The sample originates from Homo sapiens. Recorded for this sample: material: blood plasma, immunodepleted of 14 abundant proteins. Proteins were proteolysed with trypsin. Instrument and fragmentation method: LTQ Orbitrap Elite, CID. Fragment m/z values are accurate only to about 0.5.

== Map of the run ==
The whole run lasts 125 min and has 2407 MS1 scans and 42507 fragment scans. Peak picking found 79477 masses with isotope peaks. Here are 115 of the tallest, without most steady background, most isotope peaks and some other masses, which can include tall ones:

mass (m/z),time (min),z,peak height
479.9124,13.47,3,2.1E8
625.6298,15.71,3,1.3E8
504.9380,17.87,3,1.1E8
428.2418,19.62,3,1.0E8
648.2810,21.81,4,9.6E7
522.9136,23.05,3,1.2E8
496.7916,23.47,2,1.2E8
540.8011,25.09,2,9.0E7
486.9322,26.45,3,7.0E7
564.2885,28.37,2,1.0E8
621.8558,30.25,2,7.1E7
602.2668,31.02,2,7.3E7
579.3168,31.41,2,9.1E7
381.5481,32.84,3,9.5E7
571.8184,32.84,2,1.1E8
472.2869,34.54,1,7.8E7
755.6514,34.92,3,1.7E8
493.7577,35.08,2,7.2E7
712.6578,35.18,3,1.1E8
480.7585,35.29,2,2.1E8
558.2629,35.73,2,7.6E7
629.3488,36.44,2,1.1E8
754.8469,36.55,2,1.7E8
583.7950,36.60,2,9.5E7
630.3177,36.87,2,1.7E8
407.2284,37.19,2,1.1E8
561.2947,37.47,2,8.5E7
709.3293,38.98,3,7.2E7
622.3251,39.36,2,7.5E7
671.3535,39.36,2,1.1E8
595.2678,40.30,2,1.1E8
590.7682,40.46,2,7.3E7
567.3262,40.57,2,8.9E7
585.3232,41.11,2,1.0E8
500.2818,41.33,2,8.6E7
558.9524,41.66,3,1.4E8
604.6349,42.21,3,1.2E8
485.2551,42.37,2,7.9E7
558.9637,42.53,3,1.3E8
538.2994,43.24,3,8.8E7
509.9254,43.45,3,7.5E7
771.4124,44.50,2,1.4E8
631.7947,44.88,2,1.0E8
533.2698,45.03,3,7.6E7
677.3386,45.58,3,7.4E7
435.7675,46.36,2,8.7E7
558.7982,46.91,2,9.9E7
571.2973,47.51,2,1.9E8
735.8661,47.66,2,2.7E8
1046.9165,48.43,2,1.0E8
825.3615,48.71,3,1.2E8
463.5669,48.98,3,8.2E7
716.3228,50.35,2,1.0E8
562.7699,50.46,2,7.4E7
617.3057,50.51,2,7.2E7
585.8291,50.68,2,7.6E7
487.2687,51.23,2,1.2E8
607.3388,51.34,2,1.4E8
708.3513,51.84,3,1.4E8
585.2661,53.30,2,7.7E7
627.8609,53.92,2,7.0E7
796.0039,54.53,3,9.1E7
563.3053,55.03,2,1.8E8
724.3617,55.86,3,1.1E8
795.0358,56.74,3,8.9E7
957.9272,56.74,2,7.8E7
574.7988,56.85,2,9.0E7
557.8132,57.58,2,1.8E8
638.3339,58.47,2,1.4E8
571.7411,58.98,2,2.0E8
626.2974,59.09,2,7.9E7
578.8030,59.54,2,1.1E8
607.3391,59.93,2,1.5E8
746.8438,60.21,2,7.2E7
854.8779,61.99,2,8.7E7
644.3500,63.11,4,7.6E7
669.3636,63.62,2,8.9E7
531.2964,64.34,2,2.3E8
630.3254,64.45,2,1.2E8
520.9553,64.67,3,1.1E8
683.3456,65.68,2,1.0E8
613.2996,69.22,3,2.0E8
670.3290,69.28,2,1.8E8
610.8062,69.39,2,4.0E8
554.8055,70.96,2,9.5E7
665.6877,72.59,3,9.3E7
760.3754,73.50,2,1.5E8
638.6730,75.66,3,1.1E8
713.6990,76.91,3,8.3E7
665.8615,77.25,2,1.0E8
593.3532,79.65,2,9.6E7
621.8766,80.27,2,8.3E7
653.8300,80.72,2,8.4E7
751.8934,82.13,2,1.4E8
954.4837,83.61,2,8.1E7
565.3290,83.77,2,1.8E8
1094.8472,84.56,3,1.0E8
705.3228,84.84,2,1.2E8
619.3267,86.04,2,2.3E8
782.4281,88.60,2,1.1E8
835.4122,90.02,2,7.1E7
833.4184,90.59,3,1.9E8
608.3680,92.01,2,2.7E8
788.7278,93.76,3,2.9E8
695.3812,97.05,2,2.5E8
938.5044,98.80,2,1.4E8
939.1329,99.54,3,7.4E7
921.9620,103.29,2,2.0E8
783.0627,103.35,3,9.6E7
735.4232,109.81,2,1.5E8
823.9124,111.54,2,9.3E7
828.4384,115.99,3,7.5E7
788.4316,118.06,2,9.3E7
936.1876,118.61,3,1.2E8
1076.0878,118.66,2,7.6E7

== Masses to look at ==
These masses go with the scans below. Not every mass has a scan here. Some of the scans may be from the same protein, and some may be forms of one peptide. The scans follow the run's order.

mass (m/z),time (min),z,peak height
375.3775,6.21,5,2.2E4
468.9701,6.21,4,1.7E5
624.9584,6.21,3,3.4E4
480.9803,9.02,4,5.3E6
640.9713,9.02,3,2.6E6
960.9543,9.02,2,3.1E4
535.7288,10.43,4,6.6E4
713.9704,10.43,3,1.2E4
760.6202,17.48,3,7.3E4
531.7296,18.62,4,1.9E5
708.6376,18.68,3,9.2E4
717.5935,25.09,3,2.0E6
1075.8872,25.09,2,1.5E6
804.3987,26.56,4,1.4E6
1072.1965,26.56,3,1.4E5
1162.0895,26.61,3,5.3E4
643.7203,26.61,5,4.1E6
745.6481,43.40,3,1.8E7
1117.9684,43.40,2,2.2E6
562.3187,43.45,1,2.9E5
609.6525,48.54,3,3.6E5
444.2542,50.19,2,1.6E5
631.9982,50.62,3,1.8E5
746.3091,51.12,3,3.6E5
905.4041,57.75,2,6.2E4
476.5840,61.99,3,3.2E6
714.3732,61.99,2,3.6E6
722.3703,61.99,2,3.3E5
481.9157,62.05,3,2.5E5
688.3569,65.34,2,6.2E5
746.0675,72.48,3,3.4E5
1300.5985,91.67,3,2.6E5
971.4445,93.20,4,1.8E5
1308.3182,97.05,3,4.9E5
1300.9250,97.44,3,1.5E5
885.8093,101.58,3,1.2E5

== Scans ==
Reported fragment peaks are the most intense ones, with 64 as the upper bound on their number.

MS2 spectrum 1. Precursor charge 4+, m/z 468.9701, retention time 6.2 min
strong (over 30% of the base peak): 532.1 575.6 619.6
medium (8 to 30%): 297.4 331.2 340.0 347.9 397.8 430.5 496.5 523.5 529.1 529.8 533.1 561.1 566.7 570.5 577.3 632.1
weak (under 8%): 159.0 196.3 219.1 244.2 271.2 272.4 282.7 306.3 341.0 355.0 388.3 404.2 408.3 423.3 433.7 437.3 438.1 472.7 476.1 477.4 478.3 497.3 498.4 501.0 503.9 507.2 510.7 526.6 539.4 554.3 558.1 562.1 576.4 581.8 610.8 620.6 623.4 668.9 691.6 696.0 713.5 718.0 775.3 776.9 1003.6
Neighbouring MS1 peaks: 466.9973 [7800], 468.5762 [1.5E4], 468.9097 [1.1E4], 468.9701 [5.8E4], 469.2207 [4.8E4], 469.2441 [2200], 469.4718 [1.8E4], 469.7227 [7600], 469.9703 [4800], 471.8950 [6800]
Marked peaks:
423.3	y3 +IYK
347.9	y5²⁺ +RD
496.5	y7²⁺ +C[Carbamidomethyl]H
331.2	y7³⁺
532.1	y8²⁺ +A
575.6	y9²⁺ +S
632.1	y10²⁺ +I
696.0	y11²⁺ +Q
529.1	y13³⁺ +GH
271.2	b2-H2O
566.7	y9-H2O²⁺ or y9-NH3²⁺
Match: QC[Carbamidomethyl]GHQISAC[Carbamidomethyl]HRDIYK
Conf.: 99%
From: Plasma kallikrein (KLKB1, P03952)

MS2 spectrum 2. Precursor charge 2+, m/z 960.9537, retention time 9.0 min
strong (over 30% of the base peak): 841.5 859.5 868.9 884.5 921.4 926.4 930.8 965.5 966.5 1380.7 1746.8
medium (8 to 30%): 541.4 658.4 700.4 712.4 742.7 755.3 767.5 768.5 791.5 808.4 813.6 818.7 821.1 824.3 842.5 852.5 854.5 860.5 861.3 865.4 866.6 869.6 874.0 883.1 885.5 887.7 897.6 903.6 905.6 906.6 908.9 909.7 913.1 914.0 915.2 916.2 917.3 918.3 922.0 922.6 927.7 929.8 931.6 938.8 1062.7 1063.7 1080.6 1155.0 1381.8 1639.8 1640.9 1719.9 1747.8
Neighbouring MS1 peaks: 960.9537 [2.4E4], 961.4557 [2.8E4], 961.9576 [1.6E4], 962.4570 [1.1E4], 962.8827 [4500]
Marked peaks:
541.4	y4
767.5	y6 +PE
965.5	y8 +PT
1080.6	y9 +D
742.7	y12²⁺ +C[Carbamidomethyl]SR
1639.8	y14 +GV
868.9	y15²⁺ +P
841.5	b8
1380.7	b13
1746.8	b16 +QTH
874.0	b16²⁺
1719.9	y15-NH3
768.5	y6 isotope
966.5	y8 isotope
1381.8	b13 isotope
1747.8	b16 isotope
Match: SPPGVC[Carbamidomethyl]SRDPTPEQTHR
Conf.: 99%
From: Alpha-2-antiplasmin (SERPINF2, P08697)

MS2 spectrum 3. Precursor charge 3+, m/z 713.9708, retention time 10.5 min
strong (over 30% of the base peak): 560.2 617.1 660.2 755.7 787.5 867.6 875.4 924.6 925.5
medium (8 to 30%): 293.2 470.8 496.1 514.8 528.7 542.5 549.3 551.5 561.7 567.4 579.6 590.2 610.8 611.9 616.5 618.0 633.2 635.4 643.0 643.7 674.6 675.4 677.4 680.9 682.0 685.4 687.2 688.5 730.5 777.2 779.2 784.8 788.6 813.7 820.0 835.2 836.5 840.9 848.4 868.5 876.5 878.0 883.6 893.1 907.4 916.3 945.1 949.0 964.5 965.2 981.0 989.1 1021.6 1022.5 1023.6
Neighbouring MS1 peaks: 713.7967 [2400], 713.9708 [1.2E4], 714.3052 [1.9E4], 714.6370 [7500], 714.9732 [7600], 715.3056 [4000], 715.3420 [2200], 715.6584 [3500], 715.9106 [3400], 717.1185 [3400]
Marked peaks:
549.3	y4
875.4	y6 +YY
1022.5	y7 +M[Oxidation]
787.5	y12²⁺
867.6	y13²⁺ +C[Carbamidomethyl]
924.6	y14²⁺ +N
293.2	b2 +YE
907.4	b7
633.2	b10²⁺ +NPM[Oxidation]
560.2	y8²⁺ or b9²⁺
617.1	y9²⁺ or y14³⁺
1023.6	y7 isotope
Match: YENC[Carbamidomethyl]PKDNPM[Oxidation]YYC[Carbamidomethyl]NKK
Conf.: 99%
From: Attractin (ATRN, O75882)

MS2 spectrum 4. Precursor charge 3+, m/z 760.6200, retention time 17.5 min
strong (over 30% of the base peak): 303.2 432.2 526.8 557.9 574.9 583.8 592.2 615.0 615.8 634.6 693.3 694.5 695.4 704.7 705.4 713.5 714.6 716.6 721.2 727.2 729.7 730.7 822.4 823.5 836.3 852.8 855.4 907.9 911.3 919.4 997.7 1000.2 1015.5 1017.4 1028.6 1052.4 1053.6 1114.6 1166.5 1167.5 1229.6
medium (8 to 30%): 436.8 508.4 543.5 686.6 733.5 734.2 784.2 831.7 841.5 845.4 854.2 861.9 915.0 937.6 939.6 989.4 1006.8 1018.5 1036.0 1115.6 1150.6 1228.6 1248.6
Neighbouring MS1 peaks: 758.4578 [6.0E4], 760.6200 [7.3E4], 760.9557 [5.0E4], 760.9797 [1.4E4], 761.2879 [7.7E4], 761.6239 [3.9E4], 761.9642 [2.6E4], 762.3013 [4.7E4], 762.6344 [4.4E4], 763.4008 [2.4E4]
Marked peaks:
303.2	y2 +QR
432.2	y3 +E
592.2	y4 +C[Carbamidomethyl]
693.3	y5 +T
822.4	y6 +E
937.6	y7 +D
1052.4	y8 +N[Deamidated]
1166.5	y9 +N
583.8	y9²⁺
713.5	y11²⁺ +C[Carbamidomethyl]V
727.2	b5
784.2	b6 +G
855.4	b7 +A
1015.5	b8 +C[Carbamidomethyl]
508.4	b8²⁺
1114.6	b9 +V
557.9	b9²⁺
1228.6	b10 +N
615.0	b10²⁺
729.7	b12²⁺ +N[Deamidated]D
989.4	b16²⁺
1053.6	b17²⁺ +Q
1248.6	y10-NH3
694.5	y5 isotope
823.5	y6 isotope
1115.6	b9 isotope
1167.5	y9 isotope
Match: KC[Carbamidomethyl]C[Carbamidomethyl]YDGAC[Carbamidomethyl]VNN[Deamidated]DETC[Carbamidomethyl]EQR
Conf.: 95%
Other candidates: KC[Carbamidomethyl]C[Carbamidomethyl]YDGAC[Carbamidomethyl]VN[Deamidated]NDETC[Carbamidomethyl]EQR, 5%
From: Complement C5 (C5, P01031)

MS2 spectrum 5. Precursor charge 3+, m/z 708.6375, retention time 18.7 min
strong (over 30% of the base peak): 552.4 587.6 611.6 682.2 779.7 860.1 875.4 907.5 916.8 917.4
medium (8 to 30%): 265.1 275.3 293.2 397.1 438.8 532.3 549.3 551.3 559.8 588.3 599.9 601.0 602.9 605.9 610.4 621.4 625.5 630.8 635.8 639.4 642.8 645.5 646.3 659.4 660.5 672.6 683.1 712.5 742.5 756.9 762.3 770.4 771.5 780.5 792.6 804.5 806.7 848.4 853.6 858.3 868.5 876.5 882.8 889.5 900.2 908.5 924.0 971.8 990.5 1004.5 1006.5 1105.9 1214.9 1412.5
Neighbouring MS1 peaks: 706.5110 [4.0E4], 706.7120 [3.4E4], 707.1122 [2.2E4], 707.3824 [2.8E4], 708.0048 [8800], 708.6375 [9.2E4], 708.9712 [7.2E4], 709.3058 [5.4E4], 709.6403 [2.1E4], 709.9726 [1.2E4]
Relative to scan 3, the neutral mass is about 16.00 Da lighter. Shared peaks include scan 3's b2, y4 and y6. Shifted by that mass, divided by the ion's charge: that scan's b10²⁺ to 625.5, y7 to 1006.5, y12²⁺ to 779.7, y14²⁺ to 916.8.
Marked peaks:
549.3	y4
712.5	y5 +Y
875.4	y6 +Y
1006.5	y7 +M
552.4	y8²⁺ +P
779.7	y12²⁺
916.8	y14²⁺ +NC[Carbamidomethyl]
611.6	y14³⁺
293.2	b2 +YE
559.8	b9²⁺
625.5	b10²⁺ +M
1412.5	b11 +Y
868.5	b13²⁺ +YC[Carbamidomethyl]
532.3	y4-NH3
858.3	y6-NH3
265.1	a2
275.3	y2 or y4²⁺
907.5	b7 or y14-H2O²⁺
876.5	y6 isotope
Match: YENC[Carbamidomethyl]PKDNPMYYC[Carbamidomethyl]NKK
Conf.: 99%
From: Attractin (ATRN, O75882)

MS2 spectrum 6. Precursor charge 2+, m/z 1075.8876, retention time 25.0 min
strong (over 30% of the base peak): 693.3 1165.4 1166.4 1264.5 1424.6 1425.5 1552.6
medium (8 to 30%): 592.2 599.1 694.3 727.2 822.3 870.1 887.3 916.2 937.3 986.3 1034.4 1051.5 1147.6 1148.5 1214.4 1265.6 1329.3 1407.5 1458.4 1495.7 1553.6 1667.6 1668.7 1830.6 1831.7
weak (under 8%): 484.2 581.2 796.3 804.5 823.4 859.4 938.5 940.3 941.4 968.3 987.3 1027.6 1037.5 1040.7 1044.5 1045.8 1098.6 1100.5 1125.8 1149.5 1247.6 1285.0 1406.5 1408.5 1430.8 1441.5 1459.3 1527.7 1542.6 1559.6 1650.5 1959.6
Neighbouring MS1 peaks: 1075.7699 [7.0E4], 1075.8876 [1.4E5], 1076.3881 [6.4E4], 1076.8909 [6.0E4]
Compared with scan 4, this peptide measures about 129.08 Da lighter. Shared peaks include scan 4's y4, y5, y6 and y7.
Marked peaks:
592.2	y4
693.3	y5 +T
822.3	y6 +E
937.3	y7 +D
1051.5	y8 +N
1165.4	y9 +N
1264.5	y10 +V
1424.6	y11 +C[Carbamidomethyl]
1495.7	y12 +A
1552.6	y13 +G
1667.6	y14 +D
1830.6	y15 +Y
916.2	y15²⁺
484.2	b3 +C[Carbamidomethyl]C[Carbamidomethyl]Y
599.1	b4 +D
727.2	b6 +GA
887.3	b7 +C[Carbamidomethyl]
986.3	b8 +V
1100.5	b9 +N
1214.4	b10 +N
1329.3	b11 +D
1458.4	b12 +E
1559.6	b13 +T
804.5	y6-H2O
1034.4	y8-NH3
1247.6	y10-NH3
1406.5	y11-H2O
1407.5	y11-NH3
1650.5	y14-NH3
581.2	b4-H2O
968.3	b8-H2O
1441.5	b12-NH3
1542.6	b13-NH3
1959.6	b16-NH3
694.3	y5 isotope
823.4	y6 isotope
938.5	y7 isotope
987.3	b8 isotope
1166.4	y9 isotope
1265.6	y10 isotope
1408.5	y11-NH3 isotope
1425.5	y11 isotope
1459.3	b12 isotope
1553.6	y13 isotope
1668.7	y14 isotope
1831.7	y15 isotope
Match: C[Carbamidomethyl]C[Carbamidomethyl]YDGAC[Carbamidomethyl]VNNDETC[Carbamidomethyl]EQR
Conf.: 99%
From: Complement C5 (C5, P01031)

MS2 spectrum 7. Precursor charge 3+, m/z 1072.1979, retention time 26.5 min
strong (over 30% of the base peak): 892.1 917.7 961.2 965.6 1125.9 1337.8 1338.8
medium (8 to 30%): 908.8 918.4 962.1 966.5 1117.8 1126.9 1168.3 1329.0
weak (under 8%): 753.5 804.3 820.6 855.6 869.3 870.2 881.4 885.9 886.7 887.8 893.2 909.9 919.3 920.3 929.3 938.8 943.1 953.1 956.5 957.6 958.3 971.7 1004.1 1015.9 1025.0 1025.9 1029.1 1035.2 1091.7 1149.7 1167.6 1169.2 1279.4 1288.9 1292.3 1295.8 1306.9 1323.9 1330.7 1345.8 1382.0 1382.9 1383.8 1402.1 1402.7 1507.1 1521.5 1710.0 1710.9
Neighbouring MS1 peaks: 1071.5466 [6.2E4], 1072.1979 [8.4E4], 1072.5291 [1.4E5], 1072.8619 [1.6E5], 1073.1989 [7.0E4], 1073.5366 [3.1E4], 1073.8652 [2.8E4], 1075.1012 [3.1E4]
Marked peaks:
965.6	y8
917.7	y16²⁺
961.2	y17²⁺ +S
1025.0	y18²⁺ +K
1167.6	y21²⁺ +TAL
1288.9	y24²⁺ +GGQ
753.5	b8
881.4	b9 +Q
1125.9	b22²⁺
892.1	y25³⁺ or b26³⁺
908.8	y16-H2O²⁺ or y16-NH3²⁺
966.5	y8 isotope
Match: LGNQEPGGQTALKSPPGVC[Carbamidomethyl]SRDPTPEQTHR
Conf.: 90%
From: Alpha-2-antiplasmin (SERPINF2, P08697)

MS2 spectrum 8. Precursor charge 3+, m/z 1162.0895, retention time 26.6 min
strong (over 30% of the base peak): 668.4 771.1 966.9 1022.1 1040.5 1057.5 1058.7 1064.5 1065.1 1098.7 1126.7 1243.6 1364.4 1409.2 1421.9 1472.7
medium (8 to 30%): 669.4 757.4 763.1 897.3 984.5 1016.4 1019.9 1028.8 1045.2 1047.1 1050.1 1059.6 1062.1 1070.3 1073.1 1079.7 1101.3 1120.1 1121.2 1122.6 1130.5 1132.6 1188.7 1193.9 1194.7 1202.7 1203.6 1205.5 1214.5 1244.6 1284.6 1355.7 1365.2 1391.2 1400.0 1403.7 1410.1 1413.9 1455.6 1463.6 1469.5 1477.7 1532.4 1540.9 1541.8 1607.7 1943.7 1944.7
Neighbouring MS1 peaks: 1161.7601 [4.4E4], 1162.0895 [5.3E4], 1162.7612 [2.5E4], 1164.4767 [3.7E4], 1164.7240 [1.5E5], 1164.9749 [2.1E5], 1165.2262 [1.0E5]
Marked peaks:
668.4	y5
897.3	y7 +ND
1057.5	y8 +C[Carbamidomethyl]
1243.6	y9 +W
771.1	y11²⁺ +C[Carbamidomethyl]H
1079.7	y17²⁺
1284.6	y20²⁺ +YSC[Carbamidomethyl]
1364.4	y21²⁺ +C[Carbamidomethyl]
1421.9	y22²⁺ +D
1472.7	y23²⁺ +T
757.4	b6
1214.5	b19²⁺
1409.2	b22²⁺ +C[Carbamidomethyl]ND
1477.7	b23²⁺ +H
1040.5	y8-NH3
984.5	y15-H2O²⁺
1355.7	y21-H2O²⁺
1532.4	y24-H2O²⁺
1205.5	b19-H2O²⁺
1400.0	b22-H2O²⁺
1540.9	y11 or y24²⁺
669.4	y5 isotope
1244.6	y9 isotope
Match: C[Carbamidomethyl]DQHTDC[Carbamidomethyl]YSC[Carbamidomethyl]TANTN[Deamidated]DC[Carbamidomethyl]HWC[Carbamidomethyl]NDHC[Carbamidomethyl]VPR
Conf.: 45%
Other candidates: C[Carbamidomethyl]DQHTDC[Carbamidomethyl]YSC[Carbamidomethyl]TAN[Deamidated]TNDC[Carbamidomethyl]HWC[Carbamidomethyl]NDHC[Carbamidomethyl]VPR, 30%
From: Attractin (ATRN, O75882), if the peptide is right

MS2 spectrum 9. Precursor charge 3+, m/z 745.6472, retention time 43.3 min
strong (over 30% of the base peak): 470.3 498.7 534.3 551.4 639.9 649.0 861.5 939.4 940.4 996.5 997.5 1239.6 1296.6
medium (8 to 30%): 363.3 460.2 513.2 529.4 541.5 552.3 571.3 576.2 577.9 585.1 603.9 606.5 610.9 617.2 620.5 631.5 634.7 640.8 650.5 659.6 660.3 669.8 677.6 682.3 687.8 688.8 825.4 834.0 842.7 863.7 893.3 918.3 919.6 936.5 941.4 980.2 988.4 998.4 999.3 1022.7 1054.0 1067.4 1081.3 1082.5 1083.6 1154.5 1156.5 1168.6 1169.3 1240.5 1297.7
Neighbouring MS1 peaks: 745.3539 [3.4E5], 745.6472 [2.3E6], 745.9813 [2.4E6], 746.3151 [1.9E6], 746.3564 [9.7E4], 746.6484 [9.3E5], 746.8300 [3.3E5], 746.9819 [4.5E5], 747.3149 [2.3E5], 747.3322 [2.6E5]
Marked peaks:
363.3	y3 +TSR
551.4	y5 +GM
682.3	y6 +M
939.4	y8 +PC[Carbamidomethyl]
470.3	y8²⁺
996.5	y9 +G
498.7	y9²⁺
1067.4	y10 +A
534.3	y10²⁺
1154.5	y11 +S
577.9	y11²⁺
659.6	y12²⁺ +Y
687.8	y13²⁺ +G
1054.0	y19²⁺
460.2	b4
861.5	b7 +C[Carbamidomethyl]QL
918.3	b8 +G
1081.3	b9 +Y
541.5	b9²⁺
1168.6	b10 +S
585.1	b10²⁺
1239.6	b11 +A
1296.6	b12 +G
649.0	b12²⁺
825.4	y7-NH3
639.9	b12-H2O²⁺
834.0	b15-H2O²⁺
620.5	b11²⁺ or b5
552.3	y5 isotope
940.4	y8 isotope
997.5	y9 isotope
1240.5	b11 isotope
1297.7	b12 isotope
Match: KEDSC[Carbamidomethyl]QLGYSAGPC[Carbamidomethyl]MGMTSR
Conf.: 99%
From: Protein AMBP (AMBP, P02760)

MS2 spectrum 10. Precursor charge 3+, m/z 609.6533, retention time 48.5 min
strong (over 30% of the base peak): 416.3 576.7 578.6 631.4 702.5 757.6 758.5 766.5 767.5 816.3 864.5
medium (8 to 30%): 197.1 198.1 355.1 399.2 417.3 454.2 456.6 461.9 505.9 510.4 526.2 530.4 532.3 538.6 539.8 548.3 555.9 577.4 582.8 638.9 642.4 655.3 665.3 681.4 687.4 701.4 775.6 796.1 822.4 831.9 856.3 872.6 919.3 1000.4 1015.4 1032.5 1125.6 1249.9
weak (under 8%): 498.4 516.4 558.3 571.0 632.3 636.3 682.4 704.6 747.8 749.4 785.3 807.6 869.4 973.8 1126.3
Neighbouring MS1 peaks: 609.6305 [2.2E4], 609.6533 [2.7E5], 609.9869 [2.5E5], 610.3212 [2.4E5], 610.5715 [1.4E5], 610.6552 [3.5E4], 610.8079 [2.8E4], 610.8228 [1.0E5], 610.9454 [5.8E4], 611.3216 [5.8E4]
Marked peaks:
416.3	y4
631.4	y6 +SK
872.6	y9 +GLA
1032.5	y10 +C[Carbamidomethyl]
766.5	y14²⁺
816.3	y15²⁺ +V
864.5	y16²⁺ +P
576.7	y16³⁺
197.1	b2 +VP
1125.6	b10
642.4	b12²⁺ +AS
757.6	y14-H2O²⁺
399.2	y4-NH3 or y8-H2O²⁺
702.5	y7 or y13²⁺
632.3	y6 isotope
Match: VPVQEELC[Carbamidomethyl]GLASKPGSR
Conf.: 99%
From: A disintegrin and metalloproteinase with thrombospondin motifs 13 (ADAMTS13, Q76LX8)

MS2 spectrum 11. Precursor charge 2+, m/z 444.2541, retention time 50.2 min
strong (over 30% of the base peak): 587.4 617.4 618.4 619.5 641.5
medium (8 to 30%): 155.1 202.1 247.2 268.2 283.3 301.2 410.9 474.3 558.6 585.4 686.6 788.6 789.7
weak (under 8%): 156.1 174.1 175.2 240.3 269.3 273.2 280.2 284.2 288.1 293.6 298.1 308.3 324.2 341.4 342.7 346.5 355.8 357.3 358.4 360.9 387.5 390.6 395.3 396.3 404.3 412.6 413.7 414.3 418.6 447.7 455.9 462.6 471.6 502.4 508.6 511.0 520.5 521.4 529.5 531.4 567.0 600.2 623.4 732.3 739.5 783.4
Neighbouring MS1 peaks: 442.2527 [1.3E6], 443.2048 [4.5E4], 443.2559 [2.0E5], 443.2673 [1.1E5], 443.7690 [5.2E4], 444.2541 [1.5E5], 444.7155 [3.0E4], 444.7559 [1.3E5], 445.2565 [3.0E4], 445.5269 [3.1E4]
Marked peaks:
247.2	y2 +PM
474.3	y4 +KV
587.4	y5 +I
686.6	y6 +V
202.1	b2 +NS
301.2	b3 +V
414.3	b4 +I
641.5	b6 +KV
283.3	b3-H2O
396.3	b4-H2O
623.4	b6-H2O
174.1	a2
273.2	a3
Match: NSVIKVPM
Conf.: 99%
From: Plasma protease C1 inhibitor (SERPING1, P05155)

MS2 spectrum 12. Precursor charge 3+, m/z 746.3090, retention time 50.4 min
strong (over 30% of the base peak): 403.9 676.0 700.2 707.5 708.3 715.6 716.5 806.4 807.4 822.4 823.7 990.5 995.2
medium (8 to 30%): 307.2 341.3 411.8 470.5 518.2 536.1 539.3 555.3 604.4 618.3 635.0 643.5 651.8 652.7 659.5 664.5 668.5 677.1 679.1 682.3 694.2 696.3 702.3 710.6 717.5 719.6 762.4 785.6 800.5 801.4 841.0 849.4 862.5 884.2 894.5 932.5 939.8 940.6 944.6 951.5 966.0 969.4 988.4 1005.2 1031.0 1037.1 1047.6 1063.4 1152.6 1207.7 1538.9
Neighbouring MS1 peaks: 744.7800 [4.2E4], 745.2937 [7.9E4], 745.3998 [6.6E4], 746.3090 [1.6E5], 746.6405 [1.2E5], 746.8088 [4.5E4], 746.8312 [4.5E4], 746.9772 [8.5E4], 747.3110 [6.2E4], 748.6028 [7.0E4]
Marked peaks: nothing assigned
Match: no confident match

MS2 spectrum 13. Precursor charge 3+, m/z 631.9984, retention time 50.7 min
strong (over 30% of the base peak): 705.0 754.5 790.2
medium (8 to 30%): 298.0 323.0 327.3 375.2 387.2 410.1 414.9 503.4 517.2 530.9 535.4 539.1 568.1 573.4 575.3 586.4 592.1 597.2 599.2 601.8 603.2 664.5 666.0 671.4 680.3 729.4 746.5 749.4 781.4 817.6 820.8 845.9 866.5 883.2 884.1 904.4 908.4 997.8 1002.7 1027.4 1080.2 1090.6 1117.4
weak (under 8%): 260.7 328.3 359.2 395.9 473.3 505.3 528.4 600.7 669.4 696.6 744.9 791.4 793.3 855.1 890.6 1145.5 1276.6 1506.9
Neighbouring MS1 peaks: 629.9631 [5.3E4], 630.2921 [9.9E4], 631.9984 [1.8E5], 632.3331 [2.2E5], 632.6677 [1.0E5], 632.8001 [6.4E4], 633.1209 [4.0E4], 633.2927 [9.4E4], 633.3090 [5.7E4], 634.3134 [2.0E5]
Marked peaks:
535.4	y4
749.4	y6 +IT
375.2	y6²⁺
669.4	y11²⁺
705.0	y12²⁺ +A
754.5	y13²⁺ +V
503.4	y13³⁺
790.2	y14²⁺ +A
883.2	y16²⁺ +GE
387.2	b4
1145.5	b11
573.4	b11²⁺
680.3	b13²⁺ +IT
1506.9	b14 +F
298.0	b3-H2O
539.1	b6-H2O
671.4	b13-H2O²⁺
744.9	b14-H2O²⁺
359.2	a4
Match: [Formyl]-TGEAVAEKDSEITFIKK
Conf.: 80%
From: Complement C5 (C5, P01031), if the peptide is right

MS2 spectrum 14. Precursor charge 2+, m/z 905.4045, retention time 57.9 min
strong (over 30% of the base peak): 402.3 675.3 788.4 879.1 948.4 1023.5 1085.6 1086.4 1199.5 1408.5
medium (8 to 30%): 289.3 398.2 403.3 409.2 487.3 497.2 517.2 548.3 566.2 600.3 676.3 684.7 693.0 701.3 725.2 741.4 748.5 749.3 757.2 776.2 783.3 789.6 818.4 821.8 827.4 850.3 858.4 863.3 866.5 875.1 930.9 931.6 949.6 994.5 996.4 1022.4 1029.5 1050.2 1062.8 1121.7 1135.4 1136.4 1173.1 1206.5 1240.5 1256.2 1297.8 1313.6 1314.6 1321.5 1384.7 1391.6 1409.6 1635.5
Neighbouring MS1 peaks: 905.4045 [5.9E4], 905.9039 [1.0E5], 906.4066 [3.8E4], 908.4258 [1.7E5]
Marked peaks:
402.3	y3 +LNR
517.2	y4 +D
675.3	y6 +GT
788.4	y7 +I
948.4	y8 +C[Carbamidomethyl]
1085.6	y9 +H
1199.5	y10 +N
1313.6	y11 +N
1384.7	y12 +A
693.0	y12²⁺
497.2	b4
725.2	b6 +NN
1022.4	b8 +HC[Carbamidomethyl]
1135.4	b9 +I
1408.5	b12 +GTD
1635.5	b14 +LN
818.4	b14²⁺
398.2	a3
600.3	y5-H2O or y10²⁺
403.3	y3 isotope
676.3	y6 isotope
949.6	y8 isotope
1086.4	y9 isotope
1136.4	b9 isotope
1409.6	b12 isotope
Match: [Formyl]-SFYANNHC[Carbamidomethyl]IGTDLNR
Conf.: 85%
From: Carboxypeptidase B2 (CPB2, Q96IY4)

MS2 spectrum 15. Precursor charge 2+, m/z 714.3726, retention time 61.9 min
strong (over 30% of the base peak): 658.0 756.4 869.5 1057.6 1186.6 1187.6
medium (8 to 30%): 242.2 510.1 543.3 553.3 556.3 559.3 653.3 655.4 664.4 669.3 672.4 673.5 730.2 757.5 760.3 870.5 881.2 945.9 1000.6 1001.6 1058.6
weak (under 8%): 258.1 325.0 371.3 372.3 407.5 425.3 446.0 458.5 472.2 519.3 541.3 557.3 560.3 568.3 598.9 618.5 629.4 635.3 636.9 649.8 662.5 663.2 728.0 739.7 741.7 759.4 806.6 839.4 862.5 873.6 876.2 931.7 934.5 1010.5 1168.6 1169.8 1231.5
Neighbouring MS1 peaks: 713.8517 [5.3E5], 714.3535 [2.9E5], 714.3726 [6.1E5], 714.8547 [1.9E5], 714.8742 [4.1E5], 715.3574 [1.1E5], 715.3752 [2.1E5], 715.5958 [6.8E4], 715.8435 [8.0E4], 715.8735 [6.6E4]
Marked peaks:
425.3	y3 +SYR
556.3	y4 +M
669.3	y5 +I
756.4	y6 +S
869.5	y7 +L
1000.6	y8 +M
1057.6	y9 +G
1186.6	y10 +E
658.0	y11²⁺ +K
242.2	b2 +LK
371.3	b3 +E
559.3	b5 +GM
672.4	b6 +L
759.4	b7 +S
1168.6	y10-H2O
541.3	b5-H2O
655.4	b6-NH3
557.3	y4 isotope
673.5	b6 isotope
757.5	y6 isotope
870.5	y7 isotope
1058.6	y9 isotope
1187.6	y10 isotope
Match: LKEGMLSIMSYR
Conf.: 99%
From: Complement C5 (C5, P01031)

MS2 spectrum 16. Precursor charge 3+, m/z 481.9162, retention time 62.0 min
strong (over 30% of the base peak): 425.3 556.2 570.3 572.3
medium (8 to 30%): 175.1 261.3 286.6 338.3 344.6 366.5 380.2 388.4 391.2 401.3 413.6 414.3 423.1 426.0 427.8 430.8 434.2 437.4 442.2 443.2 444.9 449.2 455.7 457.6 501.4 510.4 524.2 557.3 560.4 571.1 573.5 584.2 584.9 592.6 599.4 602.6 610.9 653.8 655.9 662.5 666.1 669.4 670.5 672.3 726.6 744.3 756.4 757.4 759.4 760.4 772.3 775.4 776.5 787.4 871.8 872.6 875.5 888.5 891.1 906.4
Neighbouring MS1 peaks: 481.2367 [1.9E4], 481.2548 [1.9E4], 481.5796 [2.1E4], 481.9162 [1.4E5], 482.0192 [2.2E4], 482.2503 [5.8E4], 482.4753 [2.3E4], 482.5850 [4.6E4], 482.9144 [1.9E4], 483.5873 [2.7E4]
Relative to scan 15, this peptide measures about 16.00 Da heavier. Shared peaks include scan 15's y3, y4, y5 and y6. Shifted by that mass, divided by the ion's charge: scan 15's b7 to 775.4, y11²⁺ to 666.1.
Marked peaks:
175.1	y1 +R
338.3	y2 +Y
425.3	y3 +S
556.2	y4 +M
669.4	y5 +I
756.4	y6 +S
666.1	y11²⁺
775.4	b7
388.4	b7²⁺
888.5	b8 +I
444.9	b8²⁺
510.4	b9²⁺ +M
670.5	y5 isotope
Match: LKEGM[Oxidation]LSIMSYR
Conf.: 90%
Other candidates: LKEGMLSIM[Oxidation]SYR, 10%
From: Complement C5 (C5, P01031)

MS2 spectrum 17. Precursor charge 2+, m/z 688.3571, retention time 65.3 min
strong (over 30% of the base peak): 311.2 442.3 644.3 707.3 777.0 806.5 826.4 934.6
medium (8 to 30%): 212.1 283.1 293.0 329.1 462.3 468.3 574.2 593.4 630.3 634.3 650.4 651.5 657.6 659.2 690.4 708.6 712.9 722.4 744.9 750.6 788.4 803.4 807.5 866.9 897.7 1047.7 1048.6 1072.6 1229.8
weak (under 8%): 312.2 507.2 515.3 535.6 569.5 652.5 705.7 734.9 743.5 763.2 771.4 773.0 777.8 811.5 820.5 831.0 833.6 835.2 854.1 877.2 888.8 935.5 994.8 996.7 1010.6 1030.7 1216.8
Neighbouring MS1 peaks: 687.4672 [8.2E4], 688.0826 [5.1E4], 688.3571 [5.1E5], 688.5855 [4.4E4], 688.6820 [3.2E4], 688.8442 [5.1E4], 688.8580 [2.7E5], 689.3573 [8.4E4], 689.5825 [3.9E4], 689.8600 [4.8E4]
Marked peaks:
707.3	y6
806.5	y7 +V
934.6	y8 +K
1047.7	y9 +I
574.2	y10²⁺ +V
329.1	b3 +[Formyl]-NSV
442.3	b4 +I
897.7	b8
1229.8	b11 +MNS
462.3	y4-NH3
593.4	y5-NH3
690.4	y6-NH3
788.4	y7-H2O
1030.7	y9-NH3
1216.8	y11-NH3
212.1	b2-H2O
311.2	b3-H2O
651.5	b6-H2O
1010.6	b9-H2O
935.5	y8 isotope
1048.6	y9 isotope
Match: [Formyl]-NSVIKVPMMNSK
Conf.: 85%
From: Plasma protease C1 inhibitor (SERPING1, P05155)

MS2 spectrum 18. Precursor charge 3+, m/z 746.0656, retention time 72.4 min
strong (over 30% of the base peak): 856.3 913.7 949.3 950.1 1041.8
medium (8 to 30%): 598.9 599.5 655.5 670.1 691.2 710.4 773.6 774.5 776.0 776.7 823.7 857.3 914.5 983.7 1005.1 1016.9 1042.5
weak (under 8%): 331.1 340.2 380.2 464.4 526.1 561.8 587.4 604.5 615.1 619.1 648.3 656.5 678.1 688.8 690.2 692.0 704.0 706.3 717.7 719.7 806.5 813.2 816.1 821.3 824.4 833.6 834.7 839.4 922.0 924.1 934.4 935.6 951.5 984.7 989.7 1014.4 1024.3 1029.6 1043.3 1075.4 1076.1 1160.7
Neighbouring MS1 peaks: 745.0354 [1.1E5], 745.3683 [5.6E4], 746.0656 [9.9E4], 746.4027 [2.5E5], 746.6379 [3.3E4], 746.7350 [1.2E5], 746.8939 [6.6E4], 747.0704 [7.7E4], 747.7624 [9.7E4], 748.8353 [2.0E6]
Marked peaks:
587.4	y5
773.6	y7 +GE
983.7	y9 +PL
598.9	y11²⁺ +GR
655.5	y12²⁺ +I
691.2	y13²⁺ +A
776.0	y15²⁺ +AV
913.7	y17²⁺ +DC[Carbamidomethyl]
949.3	y18²⁺ +A
1041.8	y20²⁺ +GQ
340.2	b4
839.4	b9-NH3
856.3	y16²⁺ or b9
984.7	y9 isotope
Match: GPGQADC[Carbamidomethyl]AVAIGRPLGEVVTLR
Conf.: 99%
From: A disintegrin and metalloproteinase with thrombospondin motifs 13 (ADAMTS13, Q76LX8)

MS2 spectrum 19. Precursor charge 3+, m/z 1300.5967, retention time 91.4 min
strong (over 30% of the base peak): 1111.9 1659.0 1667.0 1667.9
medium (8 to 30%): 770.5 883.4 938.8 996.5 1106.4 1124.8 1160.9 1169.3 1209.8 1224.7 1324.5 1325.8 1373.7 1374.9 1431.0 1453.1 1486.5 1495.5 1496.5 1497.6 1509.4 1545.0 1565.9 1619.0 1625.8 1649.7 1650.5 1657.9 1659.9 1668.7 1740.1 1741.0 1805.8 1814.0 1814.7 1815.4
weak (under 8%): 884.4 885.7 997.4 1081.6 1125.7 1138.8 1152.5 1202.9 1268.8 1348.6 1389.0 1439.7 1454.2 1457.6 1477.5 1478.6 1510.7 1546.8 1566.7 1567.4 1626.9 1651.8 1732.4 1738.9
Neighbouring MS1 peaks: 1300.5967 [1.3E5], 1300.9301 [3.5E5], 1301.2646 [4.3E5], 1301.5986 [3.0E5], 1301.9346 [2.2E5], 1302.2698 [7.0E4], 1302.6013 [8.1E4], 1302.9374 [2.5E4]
Marked peaks:
770.5	y6
883.4	y7 +I
996.5	y8 +I
1324.5	y11 +TVQ
1439.7	y12 +D
1625.8	y14 +EG
1373.7	y25²⁺
1431.0	y26²⁺ +N
1495.5	y27²⁺ +E
1545.0	y28²⁺ +V
1667.0	y30²⁺ +PF
1111.9	y30³⁺
1740.1	y31²⁺ +F
1814.0	y32²⁺ +F
1209.8	y32³⁺
1348.6	b11
1651.8	b14 +SES
1453.1	b26²⁺
1509.4	b27²⁺ +I
1565.9	b28²⁺ +I
1106.4	y9-H2O
1657.9	y30-H2O²⁺
1546.8	b13-H2O
1124.8	y20²⁺ or y9
884.4	y7 isotope
997.4	y8 isotope
1626.9	y14 isotope
Match: LC[Carbamidomethyl]FFPFVENGHSESSGQTHLEGDTVQIIC[Carbamidomethyl]NTGYR
Conf.: 99%
From: Complement factor H-related protein 1 (CFHR1, Q03591) (or a close relative)

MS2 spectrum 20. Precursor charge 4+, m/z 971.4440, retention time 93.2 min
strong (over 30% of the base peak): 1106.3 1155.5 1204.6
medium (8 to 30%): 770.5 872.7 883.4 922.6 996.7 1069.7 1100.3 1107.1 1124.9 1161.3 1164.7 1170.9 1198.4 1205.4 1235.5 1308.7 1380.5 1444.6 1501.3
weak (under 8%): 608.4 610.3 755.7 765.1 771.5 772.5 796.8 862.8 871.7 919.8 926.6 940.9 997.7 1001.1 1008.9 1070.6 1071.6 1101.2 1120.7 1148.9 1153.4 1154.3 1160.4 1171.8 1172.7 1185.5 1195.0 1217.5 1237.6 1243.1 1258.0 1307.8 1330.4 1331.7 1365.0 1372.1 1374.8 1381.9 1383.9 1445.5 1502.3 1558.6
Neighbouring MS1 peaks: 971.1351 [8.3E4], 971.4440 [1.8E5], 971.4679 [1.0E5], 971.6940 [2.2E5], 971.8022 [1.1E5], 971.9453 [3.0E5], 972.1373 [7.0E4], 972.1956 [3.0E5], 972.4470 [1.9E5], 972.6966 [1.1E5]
Marked peaks:
610.3	y5
770.5	y6 +C[Carbamidomethyl]
883.4	y7 +I
996.7	y8 +I
1106.3	y30³⁺
1331.7	b11
1380.5	b25²⁺
1444.6	b26²⁺ +Q
1307.8	y11-NH3
1124.9	y9 or y20²⁺
771.5	y6 isotope
997.7	y8 isotope
Match: LC[Carbamidomethyl]FFPFVEN[Ammonia-loss]GHSESSGQTHLEGDTVQIIC[Carbamidomethyl]NTGYR
Conf.: 15%
Other candidates: LC[Carbamidomethyl]FFPFVENGHSESSGQ[Ammonia-loss]THLEGDTVQIIC[Carbamidomethyl]NTGYR, 10%; LC[Carbamidomethyl]FFPFVENGHSESSGQTHLEGDTVQ[Ammonia-loss]IIC[Carbamidomethyl]NTGYR, 10%
From: Complement factor H-related protein 1 (CFHR1, Q03591) (or a close relative), if the peptide is right

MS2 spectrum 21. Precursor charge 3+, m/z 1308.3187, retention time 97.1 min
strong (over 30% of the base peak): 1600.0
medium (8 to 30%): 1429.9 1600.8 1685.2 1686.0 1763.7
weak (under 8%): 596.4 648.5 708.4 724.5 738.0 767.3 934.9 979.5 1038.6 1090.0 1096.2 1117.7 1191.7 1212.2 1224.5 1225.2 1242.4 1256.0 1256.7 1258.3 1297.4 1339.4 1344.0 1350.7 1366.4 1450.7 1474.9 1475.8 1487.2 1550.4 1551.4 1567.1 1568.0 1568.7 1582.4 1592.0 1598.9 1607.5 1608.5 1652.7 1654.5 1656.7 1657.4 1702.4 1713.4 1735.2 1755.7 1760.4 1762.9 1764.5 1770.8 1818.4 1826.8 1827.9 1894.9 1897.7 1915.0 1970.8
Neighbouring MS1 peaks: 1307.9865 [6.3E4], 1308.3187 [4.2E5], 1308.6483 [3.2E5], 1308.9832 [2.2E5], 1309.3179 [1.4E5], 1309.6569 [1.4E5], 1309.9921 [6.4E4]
Marked peaks:
708.4	y6
934.9	y8 +PE
1191.7	y10 +QE
1474.9	y13 +PGE
738.0	y13²⁺
1038.6	y18²⁺
1096.2	y19²⁺ +D
1600.0	y28²⁺
1685.2	y30²⁺ +GI
1762.9	y32²⁺ +GV
1826.8	y33²⁺ +Q
724.5	b8
1598.9	b30-H2O²⁺
Match: VVAQGVGIPEDSIFTM[Oxidation]ADRGEC[Carbamidomethyl]VPGEQEPEPILIPR isolated at M+1
Conf.: 85%
From: Protein AMBP (AMBP, P02760)

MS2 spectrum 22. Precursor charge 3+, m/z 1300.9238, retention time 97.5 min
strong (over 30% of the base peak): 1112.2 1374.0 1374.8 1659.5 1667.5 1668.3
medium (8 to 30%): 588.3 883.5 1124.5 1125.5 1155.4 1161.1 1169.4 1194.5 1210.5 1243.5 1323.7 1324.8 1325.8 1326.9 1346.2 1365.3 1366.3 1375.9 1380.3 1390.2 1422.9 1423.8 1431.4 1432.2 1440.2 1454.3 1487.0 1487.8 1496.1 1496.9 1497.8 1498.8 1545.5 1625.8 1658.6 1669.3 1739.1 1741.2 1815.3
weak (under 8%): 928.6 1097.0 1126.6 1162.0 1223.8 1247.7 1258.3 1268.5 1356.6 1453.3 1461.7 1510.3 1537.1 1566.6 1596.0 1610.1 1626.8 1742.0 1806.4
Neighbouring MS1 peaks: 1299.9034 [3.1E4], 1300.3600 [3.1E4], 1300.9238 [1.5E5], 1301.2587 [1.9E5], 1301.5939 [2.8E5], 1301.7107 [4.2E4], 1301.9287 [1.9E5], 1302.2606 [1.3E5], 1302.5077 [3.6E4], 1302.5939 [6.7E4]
Compared with scan 19, the neutral mass is about 0.98 Da heavier. Recurring here: scan 19's b26²⁺, y7, y14, y25²⁺, y26²⁺, y28²⁺, y30²⁺ and y30³⁺.
Marked peaks:
883.5	y7
1124.5	y9 +QI
1223.8	y10 +V
1625.8	y14
1739.1	y15 +L
1374.0	y25²⁺
1431.4	y26²⁺ +N[Deamidated]
1496.1	y27²⁺ +E
1545.5	y28²⁺ +V
1667.5	y30²⁺ +PF
1112.2	y30³⁺
1741.2	y31²⁺ +F
1161.1	y31³⁺
1453.3	b26²⁺
1566.6	b28²⁺ +II
1487.0	y27-H2O²⁺
1658.6	y30-H2O²⁺
1380.3	b25-H2O²⁺
1125.5	y9 isotope
1626.8	y14 isotope
Match: LC[Carbamidomethyl]FFPFVEN[Deamidated]GHSESSGQTHLEGDTVQIIC[Carbamidomethyl]NTGYR
Conf.: 55%
Other candidates: LC[Carbamidomethyl]FFPFVENGHSESSGQ[Deamidated]THLEGDTVQIIC[Carbamidomethyl]NTGYR, 20%
From: Complement factor H-related protein 1 (CFHR1, Q03591) (or a close relative), if the peptide is right

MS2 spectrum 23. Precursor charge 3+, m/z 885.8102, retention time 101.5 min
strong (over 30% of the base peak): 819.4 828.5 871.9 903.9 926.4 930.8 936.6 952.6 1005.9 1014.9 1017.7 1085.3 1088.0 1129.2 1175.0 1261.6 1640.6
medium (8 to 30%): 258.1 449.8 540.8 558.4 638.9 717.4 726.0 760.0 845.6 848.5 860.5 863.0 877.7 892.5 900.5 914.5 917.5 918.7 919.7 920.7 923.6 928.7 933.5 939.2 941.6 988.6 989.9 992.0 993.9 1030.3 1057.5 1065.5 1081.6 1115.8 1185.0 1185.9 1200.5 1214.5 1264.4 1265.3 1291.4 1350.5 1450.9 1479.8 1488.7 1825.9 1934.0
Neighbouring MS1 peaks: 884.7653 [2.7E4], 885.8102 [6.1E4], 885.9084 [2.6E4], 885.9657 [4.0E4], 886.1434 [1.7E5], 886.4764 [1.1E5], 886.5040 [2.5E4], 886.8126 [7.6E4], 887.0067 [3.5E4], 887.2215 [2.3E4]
Marked peaks:
952.6	y8
1450.9	y13
726.0	y13²⁺
933.5	y17²⁺
1014.9	y18²⁺ +Y
1129.2	y20²⁺ +DI
1185.9	y21²⁺ +L
828.5	y22³⁺ +L
638.9	b12²⁺
1017.7	b19²⁺
860.5	y16-H2O²⁺
900.5	b8-H2O
1065.5	b20-H2O²⁺
258.1	a3
Match: ATLLDIYKTGEAVAEKDSEITFIK
Conf.: 90%
From: Complement C5 (C5, P01031)

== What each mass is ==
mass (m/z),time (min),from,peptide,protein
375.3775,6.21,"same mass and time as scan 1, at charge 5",QC[Carbamidomethyl]GHQISAC[Carbamidomethyl]HRDIYK,KLKB1
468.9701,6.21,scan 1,QC[Carbamidomethyl]GHQISAC[Carbamidomethyl]HRDIYK,KLKB1
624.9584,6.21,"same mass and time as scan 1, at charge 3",QC[Carbamidomethyl]GHQISAC[Carbamidomethyl]HRDIYK,KLKB1
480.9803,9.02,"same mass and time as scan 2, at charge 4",SPPGVC[Carbamidomethyl]SRDPTPEQTHR,SERPINF2
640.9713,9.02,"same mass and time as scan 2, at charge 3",SPPGVC[Carbamidomethyl]SRDPTPEQTHR,SERPINF2
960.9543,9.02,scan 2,SPPGVC[Carbamidomethyl]SRDPTPEQTHR,SERPINF2
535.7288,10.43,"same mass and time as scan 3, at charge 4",YENC[Carbamidomethyl]PKDNPM[Oxidation]YYC[Carbamidomethyl]NKK,ATRN
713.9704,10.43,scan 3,YENC[Carbamidomethyl]PKDNPM[Oxidation]YYC[Carbamidomethyl]NKK,ATRN
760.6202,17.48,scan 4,KC[Carbamidomethyl]C[Carbamidomethyl]YDGAC[Carbamidomethyl]VNN[Deamidated]DETC[Carbamidomethyl]EQR (site uncertain),C5
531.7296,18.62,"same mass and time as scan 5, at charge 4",YENC[Carbamidomethyl]PKDNPMYYC[Carbamidomethyl]NKK,ATRN
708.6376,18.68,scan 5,YENC[Carbamidomethyl]PKDNPMYYC[Carbamidomethyl]NKK,ATRN
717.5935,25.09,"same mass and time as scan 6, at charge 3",C[Carbamidomethyl]C[Carbamidomethyl]YDGAC[Carbamidomethyl]VNNDETC[Carbamidomethyl]EQR,C5
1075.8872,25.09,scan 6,C[Carbamidomethyl]C[Carbamidomethyl]YDGAC[Carbamidomethyl]VNNDETC[Carbamidomethyl]EQR,C5
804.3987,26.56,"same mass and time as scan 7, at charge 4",LGNQEPGGQTALKSPPGVC[Carbamidomethyl]SRDPTPEQTHR,SERPINF2
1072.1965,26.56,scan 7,LGNQEPGGQTALKSPPGVC[Carbamidomethyl]SRDPTPEQTHR,SERPINF2
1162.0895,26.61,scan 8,C[Carbamidomethyl]DQHTDC[Carbamidomethyl]YSC[Carbamidomethyl]TANTN[Deamidated]DC[Carbamidomethyl]HWC[Carbamidomethyl]NDHC[Carbamidomethyl]VPR (only a guess),"ATRN, if the peptide is right"
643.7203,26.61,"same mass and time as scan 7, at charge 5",LGNQEPGGQTALKSPPGVC[Carbamidomethyl]SRDPTPEQTHR,SERPINF2
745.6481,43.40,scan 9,KEDSC[Carbamidomethyl]QLGYSAGPC[Carbamidomethyl]MGMTSR,AMBP
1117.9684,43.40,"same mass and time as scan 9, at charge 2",KEDSC[Carbamidomethyl]QLGYSAGPC[Carbamidomethyl]MGMTSR,AMBP
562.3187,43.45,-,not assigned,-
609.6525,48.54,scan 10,VPVQEELC[Carbamidomethyl]GLASKPGSR,ADAMTS13
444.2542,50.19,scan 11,NSVIKVPM,SERPING1
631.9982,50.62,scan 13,[Formyl]-TGEAVAEKDSEITFIKK (uncertain),"C5, if the peptide is right"
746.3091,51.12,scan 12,not assigned,-
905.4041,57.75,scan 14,[Formyl]-SFYANNHC[Carbamidomethyl]IGTDLNR,CPB2
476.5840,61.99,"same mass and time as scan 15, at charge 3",LKEGMLSIMSYR,C5
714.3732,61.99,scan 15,LKEGMLSIMSYR,C5
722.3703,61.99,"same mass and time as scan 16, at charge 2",LKEGM[Oxidation]LSIMSYR (site uncertain),C5
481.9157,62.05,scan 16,LKEGM[Oxidation]LSIMSYR (site uncertain),C5
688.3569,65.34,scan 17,[Formyl]-NSVIKVPMMNSK,SERPING1
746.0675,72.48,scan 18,GPGQADC[Carbamidomethyl]AVAIGRPLGEVVTLR,ADAMTS13
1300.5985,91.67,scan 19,LC[Carbamidomethyl]FFPFVENGHSESSGQTHLEGDTVQIIC[Carbamidomethyl]NTGYR,CFHR1 (or a close relative)
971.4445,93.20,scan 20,LC[Carbamidomethyl]FFPFVEN[Ammonia-loss]GHSESSGQTHLEGDTVQIIC[Carbamidomethyl]NTGYR (only a guess),"CFHR1 (or a close relative), if the peptide is right"
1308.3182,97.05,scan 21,VVAQGVGIPEDSIFTM[Oxidation]ADRGEC[Carbamidomethyl]VPGEQEPEPILIPR isolated at M+1,AMBP
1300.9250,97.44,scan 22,LC[Carbamidomethyl]FFPFVEN[Deamidated]GHSESSGQTHLEGDTVQIIC[Carbamidomethyl]NTGYR (uncertain),"CFHR1 (or a close relative), if the peptide is right"
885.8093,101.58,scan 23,ATLLDIYKTGEAVAEKDSEITFIK,C5

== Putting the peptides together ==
- Scans 2 and 7: 2 peptides of Alpha-2-antiplasmin (SERPINF2, P08697). These scans cover residues 52-81 of its 491 residues.
- Scans 4, 6, 15, 16 and 23: 4 peptides of Complement C5 (C5, P01031). These scans cover residues 697-714, 1049-1060 and 1579-1602 of its 1676 residues. Scan 13 may belong here too.
- Scans 9 and 21: 2 peptides of Protein AMBP (AMBP, P02760). These scans cover residues 167-202 and 227-246 of its 352 residues.
- Scans 10 and 18: 2 peptides of A disintegrin and metalloproteinase with thrombospondin motifs 13 (ADAMTS13, Q76LX8). These scans cover residues 926-942 and 1207-1228 of its 1427 residues.
- Scans 11 and 17: 2 peptides of Plasma protease C1 inhibitor (SERPING1, P05155). These scans cover residues 317-328 of its 500 residues.